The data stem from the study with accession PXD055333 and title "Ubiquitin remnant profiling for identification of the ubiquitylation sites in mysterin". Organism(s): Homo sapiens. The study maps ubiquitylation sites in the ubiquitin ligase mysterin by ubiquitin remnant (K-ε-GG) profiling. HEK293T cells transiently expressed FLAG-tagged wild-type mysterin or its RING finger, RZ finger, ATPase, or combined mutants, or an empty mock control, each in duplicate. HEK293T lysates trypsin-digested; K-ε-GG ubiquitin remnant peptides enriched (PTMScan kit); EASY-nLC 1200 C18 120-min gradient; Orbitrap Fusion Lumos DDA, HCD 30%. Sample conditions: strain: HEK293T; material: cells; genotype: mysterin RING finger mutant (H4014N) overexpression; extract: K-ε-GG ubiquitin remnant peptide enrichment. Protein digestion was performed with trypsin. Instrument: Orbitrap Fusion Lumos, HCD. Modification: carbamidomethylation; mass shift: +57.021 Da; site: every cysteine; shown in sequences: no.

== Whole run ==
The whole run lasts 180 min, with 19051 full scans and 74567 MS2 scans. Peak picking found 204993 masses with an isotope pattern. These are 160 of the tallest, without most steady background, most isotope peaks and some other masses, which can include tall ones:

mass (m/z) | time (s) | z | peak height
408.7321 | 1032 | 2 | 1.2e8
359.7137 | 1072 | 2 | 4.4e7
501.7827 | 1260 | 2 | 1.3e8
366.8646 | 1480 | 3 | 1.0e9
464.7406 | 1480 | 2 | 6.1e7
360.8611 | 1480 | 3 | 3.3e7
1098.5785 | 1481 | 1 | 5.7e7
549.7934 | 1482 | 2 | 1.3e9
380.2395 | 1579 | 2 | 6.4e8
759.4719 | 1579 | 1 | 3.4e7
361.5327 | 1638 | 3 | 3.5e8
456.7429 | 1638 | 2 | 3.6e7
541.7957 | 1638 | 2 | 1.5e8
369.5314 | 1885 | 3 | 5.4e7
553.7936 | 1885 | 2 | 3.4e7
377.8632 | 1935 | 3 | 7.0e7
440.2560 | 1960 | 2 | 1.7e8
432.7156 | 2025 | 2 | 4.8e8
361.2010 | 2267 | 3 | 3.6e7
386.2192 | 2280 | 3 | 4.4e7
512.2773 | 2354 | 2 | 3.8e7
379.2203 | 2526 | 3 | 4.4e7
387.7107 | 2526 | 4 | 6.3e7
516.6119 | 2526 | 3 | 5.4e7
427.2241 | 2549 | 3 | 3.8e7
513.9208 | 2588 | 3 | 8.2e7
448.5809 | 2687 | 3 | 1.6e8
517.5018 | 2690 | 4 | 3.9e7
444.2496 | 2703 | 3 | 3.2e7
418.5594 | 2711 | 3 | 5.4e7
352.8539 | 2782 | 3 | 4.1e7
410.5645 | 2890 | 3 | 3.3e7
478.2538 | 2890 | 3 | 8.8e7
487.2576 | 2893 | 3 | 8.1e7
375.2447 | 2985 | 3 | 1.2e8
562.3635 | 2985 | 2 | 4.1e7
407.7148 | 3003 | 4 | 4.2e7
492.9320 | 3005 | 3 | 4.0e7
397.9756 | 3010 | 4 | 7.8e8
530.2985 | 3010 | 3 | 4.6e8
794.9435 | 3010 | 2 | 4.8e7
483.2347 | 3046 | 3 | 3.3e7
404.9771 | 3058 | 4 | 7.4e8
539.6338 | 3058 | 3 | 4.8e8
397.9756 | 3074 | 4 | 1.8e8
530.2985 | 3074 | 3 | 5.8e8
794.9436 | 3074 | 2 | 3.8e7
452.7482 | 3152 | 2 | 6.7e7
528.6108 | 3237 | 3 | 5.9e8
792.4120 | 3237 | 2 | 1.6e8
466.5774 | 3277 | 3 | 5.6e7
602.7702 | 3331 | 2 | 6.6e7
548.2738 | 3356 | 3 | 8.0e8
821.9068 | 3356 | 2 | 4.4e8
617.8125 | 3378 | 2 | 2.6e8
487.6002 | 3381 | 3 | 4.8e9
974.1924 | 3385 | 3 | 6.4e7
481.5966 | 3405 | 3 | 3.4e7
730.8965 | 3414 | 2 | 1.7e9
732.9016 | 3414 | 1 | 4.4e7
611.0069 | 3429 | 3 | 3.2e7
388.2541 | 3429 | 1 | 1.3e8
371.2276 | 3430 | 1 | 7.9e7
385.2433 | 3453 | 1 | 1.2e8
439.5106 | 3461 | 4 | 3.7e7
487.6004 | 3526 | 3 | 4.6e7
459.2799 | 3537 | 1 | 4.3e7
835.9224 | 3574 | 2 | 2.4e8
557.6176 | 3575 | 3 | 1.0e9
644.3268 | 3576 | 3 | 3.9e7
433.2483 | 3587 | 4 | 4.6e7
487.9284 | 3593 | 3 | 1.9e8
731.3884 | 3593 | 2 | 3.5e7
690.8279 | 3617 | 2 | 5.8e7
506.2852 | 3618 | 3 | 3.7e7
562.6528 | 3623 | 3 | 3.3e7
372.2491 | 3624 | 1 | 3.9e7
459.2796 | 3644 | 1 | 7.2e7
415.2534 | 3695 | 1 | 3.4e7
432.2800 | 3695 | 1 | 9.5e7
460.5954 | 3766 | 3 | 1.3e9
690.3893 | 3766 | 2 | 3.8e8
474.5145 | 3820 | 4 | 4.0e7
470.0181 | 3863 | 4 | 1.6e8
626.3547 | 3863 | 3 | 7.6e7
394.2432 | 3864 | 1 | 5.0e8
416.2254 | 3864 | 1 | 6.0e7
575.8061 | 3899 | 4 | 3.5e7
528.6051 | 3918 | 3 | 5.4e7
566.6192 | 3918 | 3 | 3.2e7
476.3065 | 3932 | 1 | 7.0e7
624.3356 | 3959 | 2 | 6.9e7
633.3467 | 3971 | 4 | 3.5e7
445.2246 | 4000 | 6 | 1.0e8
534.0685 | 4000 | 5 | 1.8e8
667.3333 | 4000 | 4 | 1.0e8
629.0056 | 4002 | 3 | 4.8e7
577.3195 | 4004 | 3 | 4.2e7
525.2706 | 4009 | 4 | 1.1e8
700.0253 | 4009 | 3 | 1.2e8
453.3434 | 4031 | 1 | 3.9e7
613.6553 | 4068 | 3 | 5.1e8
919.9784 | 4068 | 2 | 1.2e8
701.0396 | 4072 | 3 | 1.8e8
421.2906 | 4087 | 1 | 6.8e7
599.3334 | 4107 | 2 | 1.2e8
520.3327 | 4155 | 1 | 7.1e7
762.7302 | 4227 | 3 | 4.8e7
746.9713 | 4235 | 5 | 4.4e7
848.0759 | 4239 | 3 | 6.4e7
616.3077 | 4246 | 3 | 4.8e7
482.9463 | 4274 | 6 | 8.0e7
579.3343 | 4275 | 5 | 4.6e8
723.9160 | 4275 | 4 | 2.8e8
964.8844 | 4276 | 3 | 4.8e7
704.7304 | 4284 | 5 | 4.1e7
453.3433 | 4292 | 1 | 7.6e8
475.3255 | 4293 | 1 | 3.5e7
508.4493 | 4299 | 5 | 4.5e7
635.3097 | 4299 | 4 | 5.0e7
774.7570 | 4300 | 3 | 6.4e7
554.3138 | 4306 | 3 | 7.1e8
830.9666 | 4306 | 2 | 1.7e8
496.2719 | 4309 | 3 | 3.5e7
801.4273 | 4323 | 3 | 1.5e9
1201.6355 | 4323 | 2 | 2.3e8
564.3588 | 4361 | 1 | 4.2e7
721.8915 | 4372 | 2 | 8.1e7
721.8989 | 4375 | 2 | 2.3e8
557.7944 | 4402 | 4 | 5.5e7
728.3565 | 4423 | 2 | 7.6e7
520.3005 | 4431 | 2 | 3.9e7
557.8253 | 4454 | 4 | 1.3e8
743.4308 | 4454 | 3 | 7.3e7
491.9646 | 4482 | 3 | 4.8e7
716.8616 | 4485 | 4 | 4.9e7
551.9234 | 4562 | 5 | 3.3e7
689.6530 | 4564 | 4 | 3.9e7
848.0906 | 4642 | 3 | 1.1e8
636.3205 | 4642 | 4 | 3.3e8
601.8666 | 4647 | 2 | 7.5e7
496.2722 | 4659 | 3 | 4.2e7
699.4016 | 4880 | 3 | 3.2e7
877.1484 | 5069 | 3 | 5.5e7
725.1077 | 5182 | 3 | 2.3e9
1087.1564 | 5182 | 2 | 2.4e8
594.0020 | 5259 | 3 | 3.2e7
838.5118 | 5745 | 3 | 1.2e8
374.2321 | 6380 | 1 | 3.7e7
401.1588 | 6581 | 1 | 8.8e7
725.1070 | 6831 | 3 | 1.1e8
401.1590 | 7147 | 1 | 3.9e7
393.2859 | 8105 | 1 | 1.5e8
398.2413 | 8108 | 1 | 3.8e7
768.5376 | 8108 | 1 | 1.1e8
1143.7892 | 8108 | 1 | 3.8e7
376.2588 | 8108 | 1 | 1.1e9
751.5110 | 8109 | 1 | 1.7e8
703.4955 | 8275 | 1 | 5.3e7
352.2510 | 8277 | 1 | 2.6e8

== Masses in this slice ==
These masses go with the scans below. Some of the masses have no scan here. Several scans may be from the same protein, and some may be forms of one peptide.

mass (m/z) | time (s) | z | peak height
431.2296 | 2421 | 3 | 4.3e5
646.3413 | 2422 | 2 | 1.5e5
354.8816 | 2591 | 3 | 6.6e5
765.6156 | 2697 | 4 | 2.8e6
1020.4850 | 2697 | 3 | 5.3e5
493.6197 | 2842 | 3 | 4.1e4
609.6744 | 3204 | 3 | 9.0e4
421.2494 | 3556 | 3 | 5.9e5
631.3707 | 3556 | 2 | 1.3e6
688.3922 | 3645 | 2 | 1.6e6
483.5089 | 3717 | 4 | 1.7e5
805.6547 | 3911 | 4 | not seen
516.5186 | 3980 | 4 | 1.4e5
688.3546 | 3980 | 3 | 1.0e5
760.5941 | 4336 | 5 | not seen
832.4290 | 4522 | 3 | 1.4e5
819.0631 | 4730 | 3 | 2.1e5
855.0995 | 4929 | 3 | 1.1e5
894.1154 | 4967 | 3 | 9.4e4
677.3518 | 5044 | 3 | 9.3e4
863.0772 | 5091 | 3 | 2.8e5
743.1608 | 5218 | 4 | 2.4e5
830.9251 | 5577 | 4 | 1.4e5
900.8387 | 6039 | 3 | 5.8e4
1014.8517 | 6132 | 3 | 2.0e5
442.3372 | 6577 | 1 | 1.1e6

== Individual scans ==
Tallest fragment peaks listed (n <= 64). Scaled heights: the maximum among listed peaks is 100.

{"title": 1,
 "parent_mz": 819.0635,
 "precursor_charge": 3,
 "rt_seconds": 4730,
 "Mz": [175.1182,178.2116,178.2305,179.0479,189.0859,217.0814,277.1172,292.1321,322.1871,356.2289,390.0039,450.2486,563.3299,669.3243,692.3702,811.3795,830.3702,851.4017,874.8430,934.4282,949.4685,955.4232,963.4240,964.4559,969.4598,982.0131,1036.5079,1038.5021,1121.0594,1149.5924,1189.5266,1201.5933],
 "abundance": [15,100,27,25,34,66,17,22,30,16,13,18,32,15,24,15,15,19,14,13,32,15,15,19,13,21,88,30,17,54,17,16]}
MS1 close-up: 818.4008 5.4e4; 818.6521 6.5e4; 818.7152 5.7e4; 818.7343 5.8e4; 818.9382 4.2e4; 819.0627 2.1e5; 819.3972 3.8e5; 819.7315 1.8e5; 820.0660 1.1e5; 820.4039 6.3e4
Peak assignments: y1 (175.1182) | a2 (189.0859) | b2 (217.0814) | internal EF (277.1172) | y2 (322.1871) | internal K[+114.0429]L (356.2289) | y3 (450.2486) | y4 (563.3299) | y5 (692.3702) | b7-H2O (830.3702) | y7 (949.4685) | y15++ (982.0131) | y8 (1036.5079) | y9 (1149.5924)
ID: SEFEQNLSEK[+114.0429]LSEQELQFR
Assignment confidence: 99%
Other candidates: -
Protein: MICOS complex subunit MIC60 (IMMT, Q16891)

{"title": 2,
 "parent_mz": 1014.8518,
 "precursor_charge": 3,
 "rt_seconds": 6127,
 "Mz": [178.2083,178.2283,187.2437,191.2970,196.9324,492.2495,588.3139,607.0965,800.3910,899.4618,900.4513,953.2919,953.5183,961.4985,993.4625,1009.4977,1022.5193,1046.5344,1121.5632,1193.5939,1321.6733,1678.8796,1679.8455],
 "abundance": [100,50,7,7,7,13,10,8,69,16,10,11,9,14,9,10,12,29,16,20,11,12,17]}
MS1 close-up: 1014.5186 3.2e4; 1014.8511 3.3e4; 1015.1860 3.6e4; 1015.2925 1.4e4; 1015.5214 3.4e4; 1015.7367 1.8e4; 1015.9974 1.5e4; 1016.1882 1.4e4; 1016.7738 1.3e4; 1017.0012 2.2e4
Peak assignments: none made
ID: unknown

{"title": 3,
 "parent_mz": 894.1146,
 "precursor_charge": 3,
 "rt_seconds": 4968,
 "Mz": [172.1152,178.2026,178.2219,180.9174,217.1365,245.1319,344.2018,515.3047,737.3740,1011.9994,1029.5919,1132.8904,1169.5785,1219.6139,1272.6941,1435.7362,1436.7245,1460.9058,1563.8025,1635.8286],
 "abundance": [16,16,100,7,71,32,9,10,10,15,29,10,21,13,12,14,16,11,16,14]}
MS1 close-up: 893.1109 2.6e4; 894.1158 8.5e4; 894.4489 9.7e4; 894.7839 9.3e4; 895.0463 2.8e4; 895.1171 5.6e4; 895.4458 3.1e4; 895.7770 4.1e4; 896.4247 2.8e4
Peak assignments: a2 (217.1365) | b2 (245.1319) | b3 (344.2018) | y8++ (515.3047) | y8 (1029.5919) | y10 (1272.6941) | y11 (1435.7362) | y12 (1563.8025)
ID: MIVSDIMQQAQYDQPLEKSTK[+114.0429]L
Assignment confidence: 55%
Other candidates: MIVSDIMQQAQYDQPLEK[+114.0429]STKL [35%]
Positional isomers that this scan does not fully resolve.
Protein: A-kinase anchor protein 10, mitochondrial (AKAP10, O43572)

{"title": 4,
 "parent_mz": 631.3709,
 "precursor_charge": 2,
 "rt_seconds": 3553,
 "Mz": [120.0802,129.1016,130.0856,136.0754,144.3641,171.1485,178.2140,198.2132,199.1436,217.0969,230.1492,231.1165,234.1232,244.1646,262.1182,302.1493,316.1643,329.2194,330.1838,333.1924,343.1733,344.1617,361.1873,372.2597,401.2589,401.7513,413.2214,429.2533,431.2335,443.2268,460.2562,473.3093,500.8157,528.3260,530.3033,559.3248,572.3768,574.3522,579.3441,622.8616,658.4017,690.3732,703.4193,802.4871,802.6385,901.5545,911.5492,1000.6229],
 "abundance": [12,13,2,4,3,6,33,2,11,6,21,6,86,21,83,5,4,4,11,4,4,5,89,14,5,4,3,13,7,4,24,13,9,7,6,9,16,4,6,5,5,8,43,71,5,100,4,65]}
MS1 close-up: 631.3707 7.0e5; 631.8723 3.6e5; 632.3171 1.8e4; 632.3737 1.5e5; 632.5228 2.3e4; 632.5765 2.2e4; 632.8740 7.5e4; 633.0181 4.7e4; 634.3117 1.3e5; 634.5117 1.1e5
Peak assignments: imm F (120.0802) | y1-H2O (129.1016) | y1-NH3 (130.0856) | internal VV-CO (171.1485) | internal VV (199.1436) | internal TK (230.1492) | internal VM (231.1165) | a2 (234.1232) | y2 (244.1646) | b2 (262.1182) | internal VTK (329.2194) | internal VVM (330.1838) | a3 (333.1924) | b3-H2O (343.1733) | b3-NH3 (344.1617) | b3 (361.1873) | y3 (372.2597) | y7++ (401.7513) | internal VVVM (429.2533) | internal VMVT (431.2335) | b4-NH3 (443.2268) | b4 (460.2562) | y4 (473.3093) | y9++ (500.8157) | b5 (559.3248) | y5 (572.3768) | y10++ (574.3522) | precursor-NH3++ (622.8616) | y6 (703.4193) | y7 (802.4871) | y8 (901.5545) | y9 (1000.6229)
ID: NFVVVMVTKPK
Assignment confidence: 99%
Other candidates: -
Protein: UV excision repair protein RAD23 homolog B (RAD23B, P54727)

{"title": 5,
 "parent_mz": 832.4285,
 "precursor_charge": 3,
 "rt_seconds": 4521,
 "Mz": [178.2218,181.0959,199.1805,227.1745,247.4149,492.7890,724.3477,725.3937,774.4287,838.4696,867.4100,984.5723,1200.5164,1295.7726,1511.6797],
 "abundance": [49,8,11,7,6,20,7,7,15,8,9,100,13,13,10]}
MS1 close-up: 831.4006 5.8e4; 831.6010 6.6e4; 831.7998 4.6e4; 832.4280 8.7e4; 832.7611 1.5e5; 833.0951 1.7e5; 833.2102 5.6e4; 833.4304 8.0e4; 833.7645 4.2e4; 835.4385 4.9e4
Peak assignments: y10++ (492.7890) | y8 (774.4287) | y10 (984.5723) | b10 (1200.5164) | y13 (1295.7726) | b13 (1511.6797)
ID: YSMK[+114.0429]TSSAETPTIPLGSAVEAIK
Assignment confidence: 60%
Other candidates: -
Protein: MICOS complex subunit MIC60 (IMMT, Q16891), if the peptide is right

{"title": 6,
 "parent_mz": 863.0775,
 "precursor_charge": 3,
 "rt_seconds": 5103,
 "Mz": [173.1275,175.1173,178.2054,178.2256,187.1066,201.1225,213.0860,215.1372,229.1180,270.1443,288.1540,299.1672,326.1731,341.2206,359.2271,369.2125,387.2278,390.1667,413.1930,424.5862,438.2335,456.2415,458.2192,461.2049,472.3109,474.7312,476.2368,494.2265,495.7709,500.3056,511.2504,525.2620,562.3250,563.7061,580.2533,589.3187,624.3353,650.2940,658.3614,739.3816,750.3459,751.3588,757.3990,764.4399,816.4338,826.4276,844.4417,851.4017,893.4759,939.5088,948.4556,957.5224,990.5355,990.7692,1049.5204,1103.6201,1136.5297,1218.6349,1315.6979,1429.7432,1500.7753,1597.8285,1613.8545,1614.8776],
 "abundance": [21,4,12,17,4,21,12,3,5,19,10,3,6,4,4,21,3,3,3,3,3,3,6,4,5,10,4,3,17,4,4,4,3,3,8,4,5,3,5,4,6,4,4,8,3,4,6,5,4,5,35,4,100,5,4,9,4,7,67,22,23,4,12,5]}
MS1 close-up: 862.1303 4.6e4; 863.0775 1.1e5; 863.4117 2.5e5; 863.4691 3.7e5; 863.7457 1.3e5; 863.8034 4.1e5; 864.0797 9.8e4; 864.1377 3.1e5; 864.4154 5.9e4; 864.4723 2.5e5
Peak assignments: y1 (175.1173) | a2 (201.1225) | b2 (229.1180) | y9++ (474.7312) | y10++ (525.2620) | y5 (580.2533) | y7 (750.3459) | b6-H2O (826.4276) | y8 (851.4017) | y9 (948.4556) | y10 (1049.5204) | y11 (1136.5297)
ID: DILK[+114.0429]EMFPYEASTPTGISASCR
Assignment confidence: 90%
Other candidates: -
Protein: Lamina-associated polypeptide 2, isoforms beta/gamma (TMPO, P42167)

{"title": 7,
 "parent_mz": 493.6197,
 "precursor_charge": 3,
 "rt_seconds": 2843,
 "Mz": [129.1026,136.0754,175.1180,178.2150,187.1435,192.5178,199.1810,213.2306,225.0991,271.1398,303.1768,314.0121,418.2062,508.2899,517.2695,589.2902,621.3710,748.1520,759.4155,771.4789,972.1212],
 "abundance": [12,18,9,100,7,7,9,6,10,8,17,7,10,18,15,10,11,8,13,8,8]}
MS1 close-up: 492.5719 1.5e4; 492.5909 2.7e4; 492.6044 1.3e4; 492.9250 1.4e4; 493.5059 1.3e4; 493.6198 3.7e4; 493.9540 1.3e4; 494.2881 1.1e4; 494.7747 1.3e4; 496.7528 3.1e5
Peak assignments: y1 (175.1180) | b2 (225.0991) | y2 (303.1768) | y3 (418.2062) | b5 (508.2899) | y4 (517.2695) | b6 (621.3710) | y5 (759.4155)
ID: SHAVLLVK[+114.0429]VDQR
Assignment confidence: 99%
Other candidates: -
Protein: Kinesin-like protein KIF22 (KIF22, Q14807)

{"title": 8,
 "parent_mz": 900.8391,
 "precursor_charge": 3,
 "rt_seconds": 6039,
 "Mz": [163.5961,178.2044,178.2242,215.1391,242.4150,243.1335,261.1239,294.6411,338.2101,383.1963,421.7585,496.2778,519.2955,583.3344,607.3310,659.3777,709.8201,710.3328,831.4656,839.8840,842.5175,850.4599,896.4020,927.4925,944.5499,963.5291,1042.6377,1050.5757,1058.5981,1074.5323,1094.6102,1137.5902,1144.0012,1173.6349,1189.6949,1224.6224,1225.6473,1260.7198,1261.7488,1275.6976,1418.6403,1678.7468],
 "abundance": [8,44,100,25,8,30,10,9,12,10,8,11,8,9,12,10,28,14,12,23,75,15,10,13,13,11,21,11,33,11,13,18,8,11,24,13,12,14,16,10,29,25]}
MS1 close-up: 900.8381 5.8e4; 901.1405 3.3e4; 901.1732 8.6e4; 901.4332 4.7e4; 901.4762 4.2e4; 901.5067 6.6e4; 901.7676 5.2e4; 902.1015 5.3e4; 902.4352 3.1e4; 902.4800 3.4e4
Peak assignments: a2 (215.1391) | b2 (243.1335) | b3-H2O (338.2101) | y7++ (421.7585) | b5-H2O (496.2778) | y4 (519.2955) | y7 (842.5175) | b10 (927.4925) | y9 (1042.6377) | y19++ (1058.5981) | y10 (1189.6949) | y11 (1260.7198)
ID: ELLASAPTGSGK[+114.0429]TLAFSIPILMQLK
Assignment confidence: 90%
Other candidates: -
Protein: Probable ATP-dependent RNA helicase DDX52 (DDX52, Q9Y2R4)
Likely co-fragmented peptide: KNAFASVILFGTNNSSSISGVWVFR/3 at m/z 901.14, with y4 (607.3310) | y7 (850.4599) | b9 (944.5499) | y9 (1050.5757)

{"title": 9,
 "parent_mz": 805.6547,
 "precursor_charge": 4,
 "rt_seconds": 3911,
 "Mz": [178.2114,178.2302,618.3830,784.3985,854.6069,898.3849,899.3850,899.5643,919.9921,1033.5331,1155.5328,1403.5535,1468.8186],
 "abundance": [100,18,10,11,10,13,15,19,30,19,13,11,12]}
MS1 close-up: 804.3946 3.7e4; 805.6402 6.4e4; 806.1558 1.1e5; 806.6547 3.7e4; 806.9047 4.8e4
Peak assignments: b8 (898.3849) | y17++ (919.9921) | b11 (1155.5328) | y13 (1468.8186)
ID: ARGPEEEEIGSPEPMAAPASASQK[+114.0429]LSPLQK
Assignment confidence: 55%
Other candidates: ARGPEEEEIGSPEPMAAPASASQKLSPLQK[+114.0429] [5%]
Positional isomers that this scan does not fully resolve.
Protein: Kinesin-like protein KIF22 (KIF22, Q14807), if the peptide is right

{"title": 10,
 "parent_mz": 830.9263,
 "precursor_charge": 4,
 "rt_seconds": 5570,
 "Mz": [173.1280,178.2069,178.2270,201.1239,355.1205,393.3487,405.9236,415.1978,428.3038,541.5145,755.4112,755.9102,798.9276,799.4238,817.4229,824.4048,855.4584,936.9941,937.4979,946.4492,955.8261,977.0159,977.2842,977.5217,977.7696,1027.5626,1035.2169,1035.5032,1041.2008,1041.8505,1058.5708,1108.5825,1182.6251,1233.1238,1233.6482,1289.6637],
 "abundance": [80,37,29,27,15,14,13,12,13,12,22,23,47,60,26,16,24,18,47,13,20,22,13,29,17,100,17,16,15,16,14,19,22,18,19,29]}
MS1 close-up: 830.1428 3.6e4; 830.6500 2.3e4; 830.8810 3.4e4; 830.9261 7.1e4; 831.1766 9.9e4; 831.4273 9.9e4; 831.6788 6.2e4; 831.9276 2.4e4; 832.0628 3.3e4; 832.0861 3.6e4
Peak assignments: a2 (173.1280) | b2 (201.1239) | y14++ (755.4112) | y14++ M+1 (755.9102) | y15++ (798.9276) | y7-H2O (799.4238) | y7 (817.4229) | y16++ (855.4584) | y17++ (936.9941) | b16-NH3++ (946.4492) | y9 (1027.5626) | y19++ (1108.5825) | y22++ (1289.6637)
ID: SIEQDAVNTFTK[+114.0429]YISPDAAKPIPITEAMR
Assignment confidence: 90%
Other candidates: -
Protein: A-kinase anchor protein 10, mitochondrial (AKAP10, O43572)

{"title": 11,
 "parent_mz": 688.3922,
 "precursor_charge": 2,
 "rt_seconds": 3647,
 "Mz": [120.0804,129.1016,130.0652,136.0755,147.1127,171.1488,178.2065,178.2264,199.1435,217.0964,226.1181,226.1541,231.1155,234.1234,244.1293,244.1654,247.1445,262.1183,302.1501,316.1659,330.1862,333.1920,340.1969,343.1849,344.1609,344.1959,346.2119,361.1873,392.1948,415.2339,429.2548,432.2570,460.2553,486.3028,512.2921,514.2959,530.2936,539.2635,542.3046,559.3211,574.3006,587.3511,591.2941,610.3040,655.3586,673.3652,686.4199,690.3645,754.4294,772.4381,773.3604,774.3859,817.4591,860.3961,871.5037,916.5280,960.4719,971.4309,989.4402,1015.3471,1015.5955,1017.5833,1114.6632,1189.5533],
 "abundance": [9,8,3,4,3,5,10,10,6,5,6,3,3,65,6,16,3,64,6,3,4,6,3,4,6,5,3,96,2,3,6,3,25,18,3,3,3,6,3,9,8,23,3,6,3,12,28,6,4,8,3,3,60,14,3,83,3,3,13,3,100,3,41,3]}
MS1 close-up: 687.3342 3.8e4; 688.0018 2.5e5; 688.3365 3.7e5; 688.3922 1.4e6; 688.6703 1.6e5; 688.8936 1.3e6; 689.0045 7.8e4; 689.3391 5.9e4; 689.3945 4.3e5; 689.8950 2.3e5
Relative to scan 4, the neutral mass is about 114.04 Da heavier. The peaks in common include scan 4's b2, b3, b4, b5 and y2. Moved by the same mass: scan 4's y3 to 486.3028, y4 to 587.3511, y5 to 686.4199, y6 to 817.4591, y7 to 916.5280.
Peak assignments: imm F (120.0804) | y1-H2O (129.1016) | y1 (147.1127) | internal VV-CO (171.1488) | internal VV (199.1435) | y2-H2O (226.1541) | internal VM (231.1155) | a2 (234.1234) | y2 (244.1654) | internal FV (247.1445) | b2 (262.1183) | internal VVM (330.1862) | a3 (333.1920) | internal K[+114.0429]P (340.1969) | b3-NH3 (344.1609) | internal FVV (346.2119) | b3 (361.1873) | internal VVVM (429.2548) | a4 (432.2570) | b4 (460.2553) | y3 (486.3028) | b5 (559.3211) | internal MVTK[+114.0429] (574.3006) | y4 (587.3511) | y5 (686.4199) | b6 (690.3645) | y6 (817.4591) | y7 (916.5280) | y8 (1015.5955) | y9 (1114.6632)
ID: NFVVVMVTK[+114.0429]PK
Assignment confidence: 99%
Other candidates: -
Protein: UV excision repair protein RAD23 homolog B (RAD23B, P54727)

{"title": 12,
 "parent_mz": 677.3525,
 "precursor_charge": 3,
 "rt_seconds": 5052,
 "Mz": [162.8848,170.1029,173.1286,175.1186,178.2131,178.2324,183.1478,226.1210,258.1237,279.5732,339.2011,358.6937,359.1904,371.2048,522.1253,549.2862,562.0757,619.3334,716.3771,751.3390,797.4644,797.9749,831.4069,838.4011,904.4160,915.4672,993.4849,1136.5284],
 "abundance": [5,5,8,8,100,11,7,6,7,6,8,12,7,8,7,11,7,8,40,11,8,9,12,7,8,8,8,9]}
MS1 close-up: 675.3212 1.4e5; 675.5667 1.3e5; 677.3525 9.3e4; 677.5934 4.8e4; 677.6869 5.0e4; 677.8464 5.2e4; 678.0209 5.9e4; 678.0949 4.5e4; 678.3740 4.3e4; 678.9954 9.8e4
Peak assignments: a2 (173.1286) | y1 (175.1186) | y6++ (358.6937) | y5 (619.3334) | y6 (716.3771) | y7 (831.4069) | y15++ (915.4672) | y10 (1136.5284)
ID: LSPLQK[+114.0429]LSSMDPAMLER
Assignment confidence: 90%
Other candidates: -
Protein: Kinesin-like protein KIF22 (KIF22, Q14807)

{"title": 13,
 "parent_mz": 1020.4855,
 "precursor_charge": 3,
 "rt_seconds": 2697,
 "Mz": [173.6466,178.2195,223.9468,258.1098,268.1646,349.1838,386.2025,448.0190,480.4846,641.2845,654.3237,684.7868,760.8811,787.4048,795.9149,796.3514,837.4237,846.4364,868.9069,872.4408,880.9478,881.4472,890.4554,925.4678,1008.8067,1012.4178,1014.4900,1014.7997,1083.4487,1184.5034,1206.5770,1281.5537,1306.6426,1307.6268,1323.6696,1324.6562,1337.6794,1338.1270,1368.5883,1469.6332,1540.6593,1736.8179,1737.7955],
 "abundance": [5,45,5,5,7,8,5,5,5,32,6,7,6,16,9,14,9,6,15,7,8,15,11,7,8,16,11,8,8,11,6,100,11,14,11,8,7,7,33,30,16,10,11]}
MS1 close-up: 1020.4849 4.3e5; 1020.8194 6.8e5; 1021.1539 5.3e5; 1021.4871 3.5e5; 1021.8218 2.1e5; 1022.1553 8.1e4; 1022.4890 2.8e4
Peak assignments: b2 (258.1098) | internal PVA (268.1646) | y3 (349.1838) | b3 (386.2025) | y13++ (641.2845) | y14++ (684.7868) | b14-NH3++ (787.4048) | b14++ (795.9149) | y8 (796.3514) | b15-H2O++ (837.4237) | b15++ (846.4364) | y18++ (868.9069) | b16-H2O++ (880.9478) | b16-NH3++ (881.4472) | b7 (925.4678) | y10 (1012.4178) | precursor-H2O+++ (1014.4900) | precursor-NH3+++ (1014.7997) | y11 (1083.4487) | y12 (1184.5034) | y13 (1281.5537) | b11-NH3 (1306.6426) | b11 (1323.6696) | y14 (1368.5883) | y15 (1469.6332) | y16 (1540.6593) | y18 (1736.8179)
ID: QEKPAEK[+114.0429]PAETPVATSPTATDSTSGDSSR
Assignment confidence: 85%
Other candidates: -
Protein: UV excision repair protein RAD23 homolog B (RAD23B, P54727)

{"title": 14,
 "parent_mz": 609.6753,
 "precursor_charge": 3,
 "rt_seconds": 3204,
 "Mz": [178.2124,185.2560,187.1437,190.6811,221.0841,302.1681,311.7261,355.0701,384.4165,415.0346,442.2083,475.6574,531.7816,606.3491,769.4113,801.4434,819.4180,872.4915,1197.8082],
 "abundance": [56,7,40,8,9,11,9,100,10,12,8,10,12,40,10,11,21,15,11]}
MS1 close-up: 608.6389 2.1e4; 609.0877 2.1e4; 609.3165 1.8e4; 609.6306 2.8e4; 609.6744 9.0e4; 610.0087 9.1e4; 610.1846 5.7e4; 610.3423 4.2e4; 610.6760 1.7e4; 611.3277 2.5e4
Peak assignments: a2 (187.1437) | b3 (302.1681) | y10++ (606.3491) | y7 (801.4434) | y8 (872.4915)
ID: TISINSPK[+114.0429]AQTVQAVR
Assignment confidence: 90%
Other candidates: -
Protein: PHD and RING finger domain-containing protein 1 (PHRF1, Q9P1Y6)

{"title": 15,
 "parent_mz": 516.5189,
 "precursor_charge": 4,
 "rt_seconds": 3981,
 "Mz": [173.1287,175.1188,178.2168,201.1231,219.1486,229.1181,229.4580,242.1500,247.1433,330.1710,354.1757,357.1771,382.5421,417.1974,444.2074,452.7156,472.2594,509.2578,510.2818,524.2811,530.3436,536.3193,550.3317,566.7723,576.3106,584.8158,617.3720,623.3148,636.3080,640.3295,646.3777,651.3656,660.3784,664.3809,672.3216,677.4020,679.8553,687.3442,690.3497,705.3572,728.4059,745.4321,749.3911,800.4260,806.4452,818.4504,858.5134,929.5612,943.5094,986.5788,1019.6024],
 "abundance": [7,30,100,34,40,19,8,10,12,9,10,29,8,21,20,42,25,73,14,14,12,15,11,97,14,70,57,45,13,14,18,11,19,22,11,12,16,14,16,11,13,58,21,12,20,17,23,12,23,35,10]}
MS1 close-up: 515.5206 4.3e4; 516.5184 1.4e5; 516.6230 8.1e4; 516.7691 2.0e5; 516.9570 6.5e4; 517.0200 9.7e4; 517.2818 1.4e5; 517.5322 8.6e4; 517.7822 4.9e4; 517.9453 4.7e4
Peak assignments: y1 (175.1188) | internal LAG (242.1500) | internal DLAG (357.1771) | y7++ (417.1974) | y8-NH3++ (444.2074) | y8++ (452.7156) | y9++ (509.2578) | b4-H2O (524.2811) | y10++ (566.7723) | internal GK[+114.0429]LY (576.3106) | y11++ (623.3148) | y12++ (679.8553) | b5-H2O (687.3442) | b5 (705.3572) | b6-H2O (800.4260)
ID: EGK[+114.0429]LYLIDLAGSEDNRR
Assignment confidence: 90%
Other candidates: -
Protein: Kinesin-like protein KIF22 (KIF22, Q14807)

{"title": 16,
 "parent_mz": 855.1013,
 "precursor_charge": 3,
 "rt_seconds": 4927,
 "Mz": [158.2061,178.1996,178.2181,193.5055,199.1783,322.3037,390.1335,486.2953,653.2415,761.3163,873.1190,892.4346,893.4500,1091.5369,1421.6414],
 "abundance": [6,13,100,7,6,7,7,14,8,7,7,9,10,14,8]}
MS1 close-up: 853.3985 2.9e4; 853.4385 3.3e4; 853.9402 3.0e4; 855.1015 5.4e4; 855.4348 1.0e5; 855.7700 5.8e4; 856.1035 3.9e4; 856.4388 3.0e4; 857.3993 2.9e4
Peak assignments: y4 (486.2953) | y7 (892.4346) | y9 (1091.5369)
ID: IAK[+114.0429]MIVSDIMQQAQYDQPLEK
Assignment confidence: 60%
Other candidates: -
Protein: A-kinase anchor protein 10, mitochondrial (AKAP10, O43572), if the peptide is right

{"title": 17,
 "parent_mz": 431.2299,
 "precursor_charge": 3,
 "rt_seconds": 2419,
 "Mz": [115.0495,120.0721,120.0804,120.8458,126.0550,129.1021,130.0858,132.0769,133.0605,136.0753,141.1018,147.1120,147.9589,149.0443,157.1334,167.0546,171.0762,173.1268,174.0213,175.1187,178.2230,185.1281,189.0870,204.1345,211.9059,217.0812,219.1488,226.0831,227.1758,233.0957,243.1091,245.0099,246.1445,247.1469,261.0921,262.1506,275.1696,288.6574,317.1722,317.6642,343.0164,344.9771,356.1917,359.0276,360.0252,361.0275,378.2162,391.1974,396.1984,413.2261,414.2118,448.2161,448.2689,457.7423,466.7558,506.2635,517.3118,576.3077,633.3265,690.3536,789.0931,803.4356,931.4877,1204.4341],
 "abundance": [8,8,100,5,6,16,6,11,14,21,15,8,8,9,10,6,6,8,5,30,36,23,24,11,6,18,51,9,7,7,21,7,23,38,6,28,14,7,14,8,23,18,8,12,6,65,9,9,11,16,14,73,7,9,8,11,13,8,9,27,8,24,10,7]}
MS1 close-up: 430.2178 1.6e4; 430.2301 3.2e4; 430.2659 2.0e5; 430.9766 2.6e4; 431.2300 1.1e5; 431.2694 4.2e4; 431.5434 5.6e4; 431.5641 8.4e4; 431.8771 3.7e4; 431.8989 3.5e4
Peak assignments: imm F (120.0804) | y1 (175.1187) | a2 (219.1488) | b2 (247.1469) | y2 (262.1506) | internal NQL (356.1917) | y3 (391.1974) | y4 (448.2161) | y7-NH3++ (457.7423) | y5 (690.3536) | y6 (803.4356) | y7 (931.4877)
ID: FVNQLK[+114.0429]GESR
Assignment confidence: 99%
Other candidates: -
Protein: MICOS complex subunit MIC60 (IMMT, Q16891)

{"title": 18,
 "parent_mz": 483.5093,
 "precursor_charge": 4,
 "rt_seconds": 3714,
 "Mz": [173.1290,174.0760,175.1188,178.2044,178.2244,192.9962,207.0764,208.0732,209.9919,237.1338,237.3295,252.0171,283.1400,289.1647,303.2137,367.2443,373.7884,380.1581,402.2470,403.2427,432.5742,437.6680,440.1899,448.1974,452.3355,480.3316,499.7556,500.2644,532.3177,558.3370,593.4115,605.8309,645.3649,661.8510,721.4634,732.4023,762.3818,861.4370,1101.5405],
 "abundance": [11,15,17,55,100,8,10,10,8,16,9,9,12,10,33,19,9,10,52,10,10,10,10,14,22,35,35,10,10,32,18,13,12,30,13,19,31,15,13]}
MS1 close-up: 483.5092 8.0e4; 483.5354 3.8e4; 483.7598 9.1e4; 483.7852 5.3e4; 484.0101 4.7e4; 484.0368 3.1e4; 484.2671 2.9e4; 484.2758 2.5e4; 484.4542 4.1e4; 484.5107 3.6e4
Peak assignments: y1 (175.1188) | a2 (283.1400) | y2 (289.1647) | y3 (402.2470) | b3 (448.1974) | y5 (558.3370) | y6 (645.3649) | y7 (732.4023)
ID: YFHPK[+114.0429]EALVSSGVLNR
Assignment confidence: 90%
Other candidates: -
Protein: Intraflagellar transport protein 52 homolog (IFT52, Q9Y366)

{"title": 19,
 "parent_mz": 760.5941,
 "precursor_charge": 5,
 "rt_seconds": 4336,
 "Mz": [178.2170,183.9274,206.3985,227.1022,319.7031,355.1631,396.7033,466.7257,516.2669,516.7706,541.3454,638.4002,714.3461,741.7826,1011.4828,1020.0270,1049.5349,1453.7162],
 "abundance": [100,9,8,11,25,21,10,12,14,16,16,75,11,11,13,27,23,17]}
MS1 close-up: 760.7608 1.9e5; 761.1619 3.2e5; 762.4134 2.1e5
Peak assignments: internal PE (227.1022) | y6++ (319.7031) | internal PEQ (355.1631) | b7++ (396.7033) | b10-H2O++ (516.2669) | b10-H2O++ M+1 (516.7706) | y5 (541.3454) | y6 (638.4002) | b10 (1049.5349)
ID: HLLEGQNASVLAYGPTGAGK[+114.0429]THTMLGSPEQPGVIPR at M+1
Assignment confidence: 60%
Other candidates: -
Protein: Kinesin-like protein KIF22 (KIF22, Q14807), if the peptide is right

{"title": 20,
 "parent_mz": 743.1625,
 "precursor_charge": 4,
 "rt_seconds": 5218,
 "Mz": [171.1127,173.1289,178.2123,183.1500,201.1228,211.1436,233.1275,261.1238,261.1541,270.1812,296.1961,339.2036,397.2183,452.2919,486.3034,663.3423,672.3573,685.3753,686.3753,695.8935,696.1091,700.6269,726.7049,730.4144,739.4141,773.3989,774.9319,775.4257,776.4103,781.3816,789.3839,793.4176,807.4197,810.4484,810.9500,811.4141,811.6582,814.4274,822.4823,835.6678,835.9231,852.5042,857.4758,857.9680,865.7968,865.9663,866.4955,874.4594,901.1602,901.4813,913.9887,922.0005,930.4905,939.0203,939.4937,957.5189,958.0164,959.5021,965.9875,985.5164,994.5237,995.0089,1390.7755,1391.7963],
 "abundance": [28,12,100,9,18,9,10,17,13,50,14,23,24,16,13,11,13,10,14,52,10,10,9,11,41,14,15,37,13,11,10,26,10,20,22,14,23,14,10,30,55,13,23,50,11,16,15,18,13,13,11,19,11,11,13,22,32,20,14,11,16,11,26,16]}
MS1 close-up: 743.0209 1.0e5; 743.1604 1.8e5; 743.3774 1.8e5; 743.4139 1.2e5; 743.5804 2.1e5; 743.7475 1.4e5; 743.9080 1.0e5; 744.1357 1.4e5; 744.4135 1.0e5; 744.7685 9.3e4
Peak assignments: b2 (171.1127) | y2 (261.1541) | b3 (270.1812) | internal PLQ (339.2036) | y11++ (695.8935) | y12-H2O++ (730.4144) | b7 (739.4141) | y13++ (774.9319) | y14++ (810.4484) | y14++ M+1 (810.9500) | b8 (852.5042) | y15-NH3++ (865.9663) | y15++ (874.4594) | y16-NH3++ (930.4905) | y17-NH3++ (994.5237) | y11 (1390.7755)
ID: AVVMPLQLIQEQAASPNAEIHILK[+114.0429]NK
Assignment confidence: 60%
Other candidates: AVVMPLQLIQEQAASPNAEIHILKNK[+114.0429] [25%]
Positional isomers that this scan does not fully resolve.
Protein: Kinesin-like protein KIF22 (KIF22, Q14807)

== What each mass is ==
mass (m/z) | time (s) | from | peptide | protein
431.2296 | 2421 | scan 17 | FVNQLK[+114.0429]GESR | IMMT
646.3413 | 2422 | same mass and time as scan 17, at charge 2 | FVNQLK[+114.0429]GESR | IMMT
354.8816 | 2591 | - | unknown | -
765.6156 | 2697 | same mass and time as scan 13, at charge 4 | QEKPAEK[+114.0429]PAETPVATSPTATDSTSGDSSR | RAD23B
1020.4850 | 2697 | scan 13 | QEKPAEK[+114.0429]PAETPVATSPTATDSTSGDSSR | RAD23B
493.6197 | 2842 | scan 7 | SHAVLLVK[+114.0429]VDQR | KIF22
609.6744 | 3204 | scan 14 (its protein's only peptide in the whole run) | TISINSPK[+114.0429]AQTVQAVR | PHRF1 (rests on one peptide)
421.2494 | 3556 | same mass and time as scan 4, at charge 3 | NFVVVMVTKPK | RAD23B
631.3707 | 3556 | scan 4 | NFVVVMVTKPK | RAD23B
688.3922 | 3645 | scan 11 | NFVVVMVTK[+114.0429]PK | RAD23B
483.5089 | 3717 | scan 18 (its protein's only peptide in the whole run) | YFHPK[+114.0429]EALVSSGVLNR | IFT52 (rests on one peptide)
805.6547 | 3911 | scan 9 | ARGPEEEEIGSPEPMAAPASASQK[+114.0429]LSPLQK (uncertain) | KIF22, if the peptide is right
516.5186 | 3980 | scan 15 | EGK[+114.0429]LYLIDLAGSEDNRR | KIF22
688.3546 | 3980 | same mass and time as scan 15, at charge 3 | EGK[+114.0429]LYLIDLAGSEDNRR | KIF22
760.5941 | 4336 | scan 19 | HLLEGQNASVLAYGPTGAGK[+114.0429]THTMLGSPEQPGVIPR at M+1 (uncertain) | KIF22, if the peptide is right
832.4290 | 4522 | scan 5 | YSMK[+114.0429]TSSAETPTIPLGSAVEAIK (uncertain) | IMMT, if the peptide is right
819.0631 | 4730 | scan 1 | SEFEQNLSEK[+114.0429]LSEQELQFR | IMMT
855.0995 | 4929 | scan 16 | IAK[+114.0429]MIVSDIMQQAQYDQPLEK (uncertain) | AKAP10, if the peptide is right
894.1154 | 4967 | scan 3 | MIVSDIMQQAQYDQPLEKSTK[+114.0429]L (site uncertain) | AKAP10
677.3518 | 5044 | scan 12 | LSPLQK[+114.0429]LSSMDPAMLER | KIF22
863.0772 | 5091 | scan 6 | DILK[+114.0429]EMFPYEASTPTGISASCR | TMPO
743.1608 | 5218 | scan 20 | AVVMPLQLIQEQAASPNAEIHILK[+114.0429]NK (site uncertain) | KIF22
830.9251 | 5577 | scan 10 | SIEQDAVNTFTK[+114.0429]YISPDAAKPIPITEAMR | AKAP10
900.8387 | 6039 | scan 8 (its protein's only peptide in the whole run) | ELLASAPTGSGK[+114.0429]TLAFSIPILMQLK | DDX52 (rests on one peptide)
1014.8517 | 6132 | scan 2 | unknown | -
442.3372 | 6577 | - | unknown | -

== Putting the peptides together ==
- Scans 1 and 17: 2 peptides of MICOS complex subunit MIC60 (IMMT, Q16891). These scans cover residues 507-525 and 709-718 of its 758 residues. Scan 5 may belong here too.
- Scans 3 and 10: 2 peptides of A-kinase anchor protein 10, mitochondrial (AKAP10, O43572). These scans cover residues 293-321 and 641-662 of its 662 residues. Scan 16 may belong here too.
- Scans 4, 11 and 13: 2 peptides of UV excision repair protein RAD23 homolog B (RAD23B, P54727). These scans cover residues 68-78 and 145-173 of its 409 residues.
- Scans 7, 12, 15 and 20: 4 peptides of Kinesin-like protein KIF22 (KIF22, Q14807). These scans cover residues 246-257, 267-283, 426-442 and 529-554 of its 665 residues. Scans 9 and 19 may belong here too.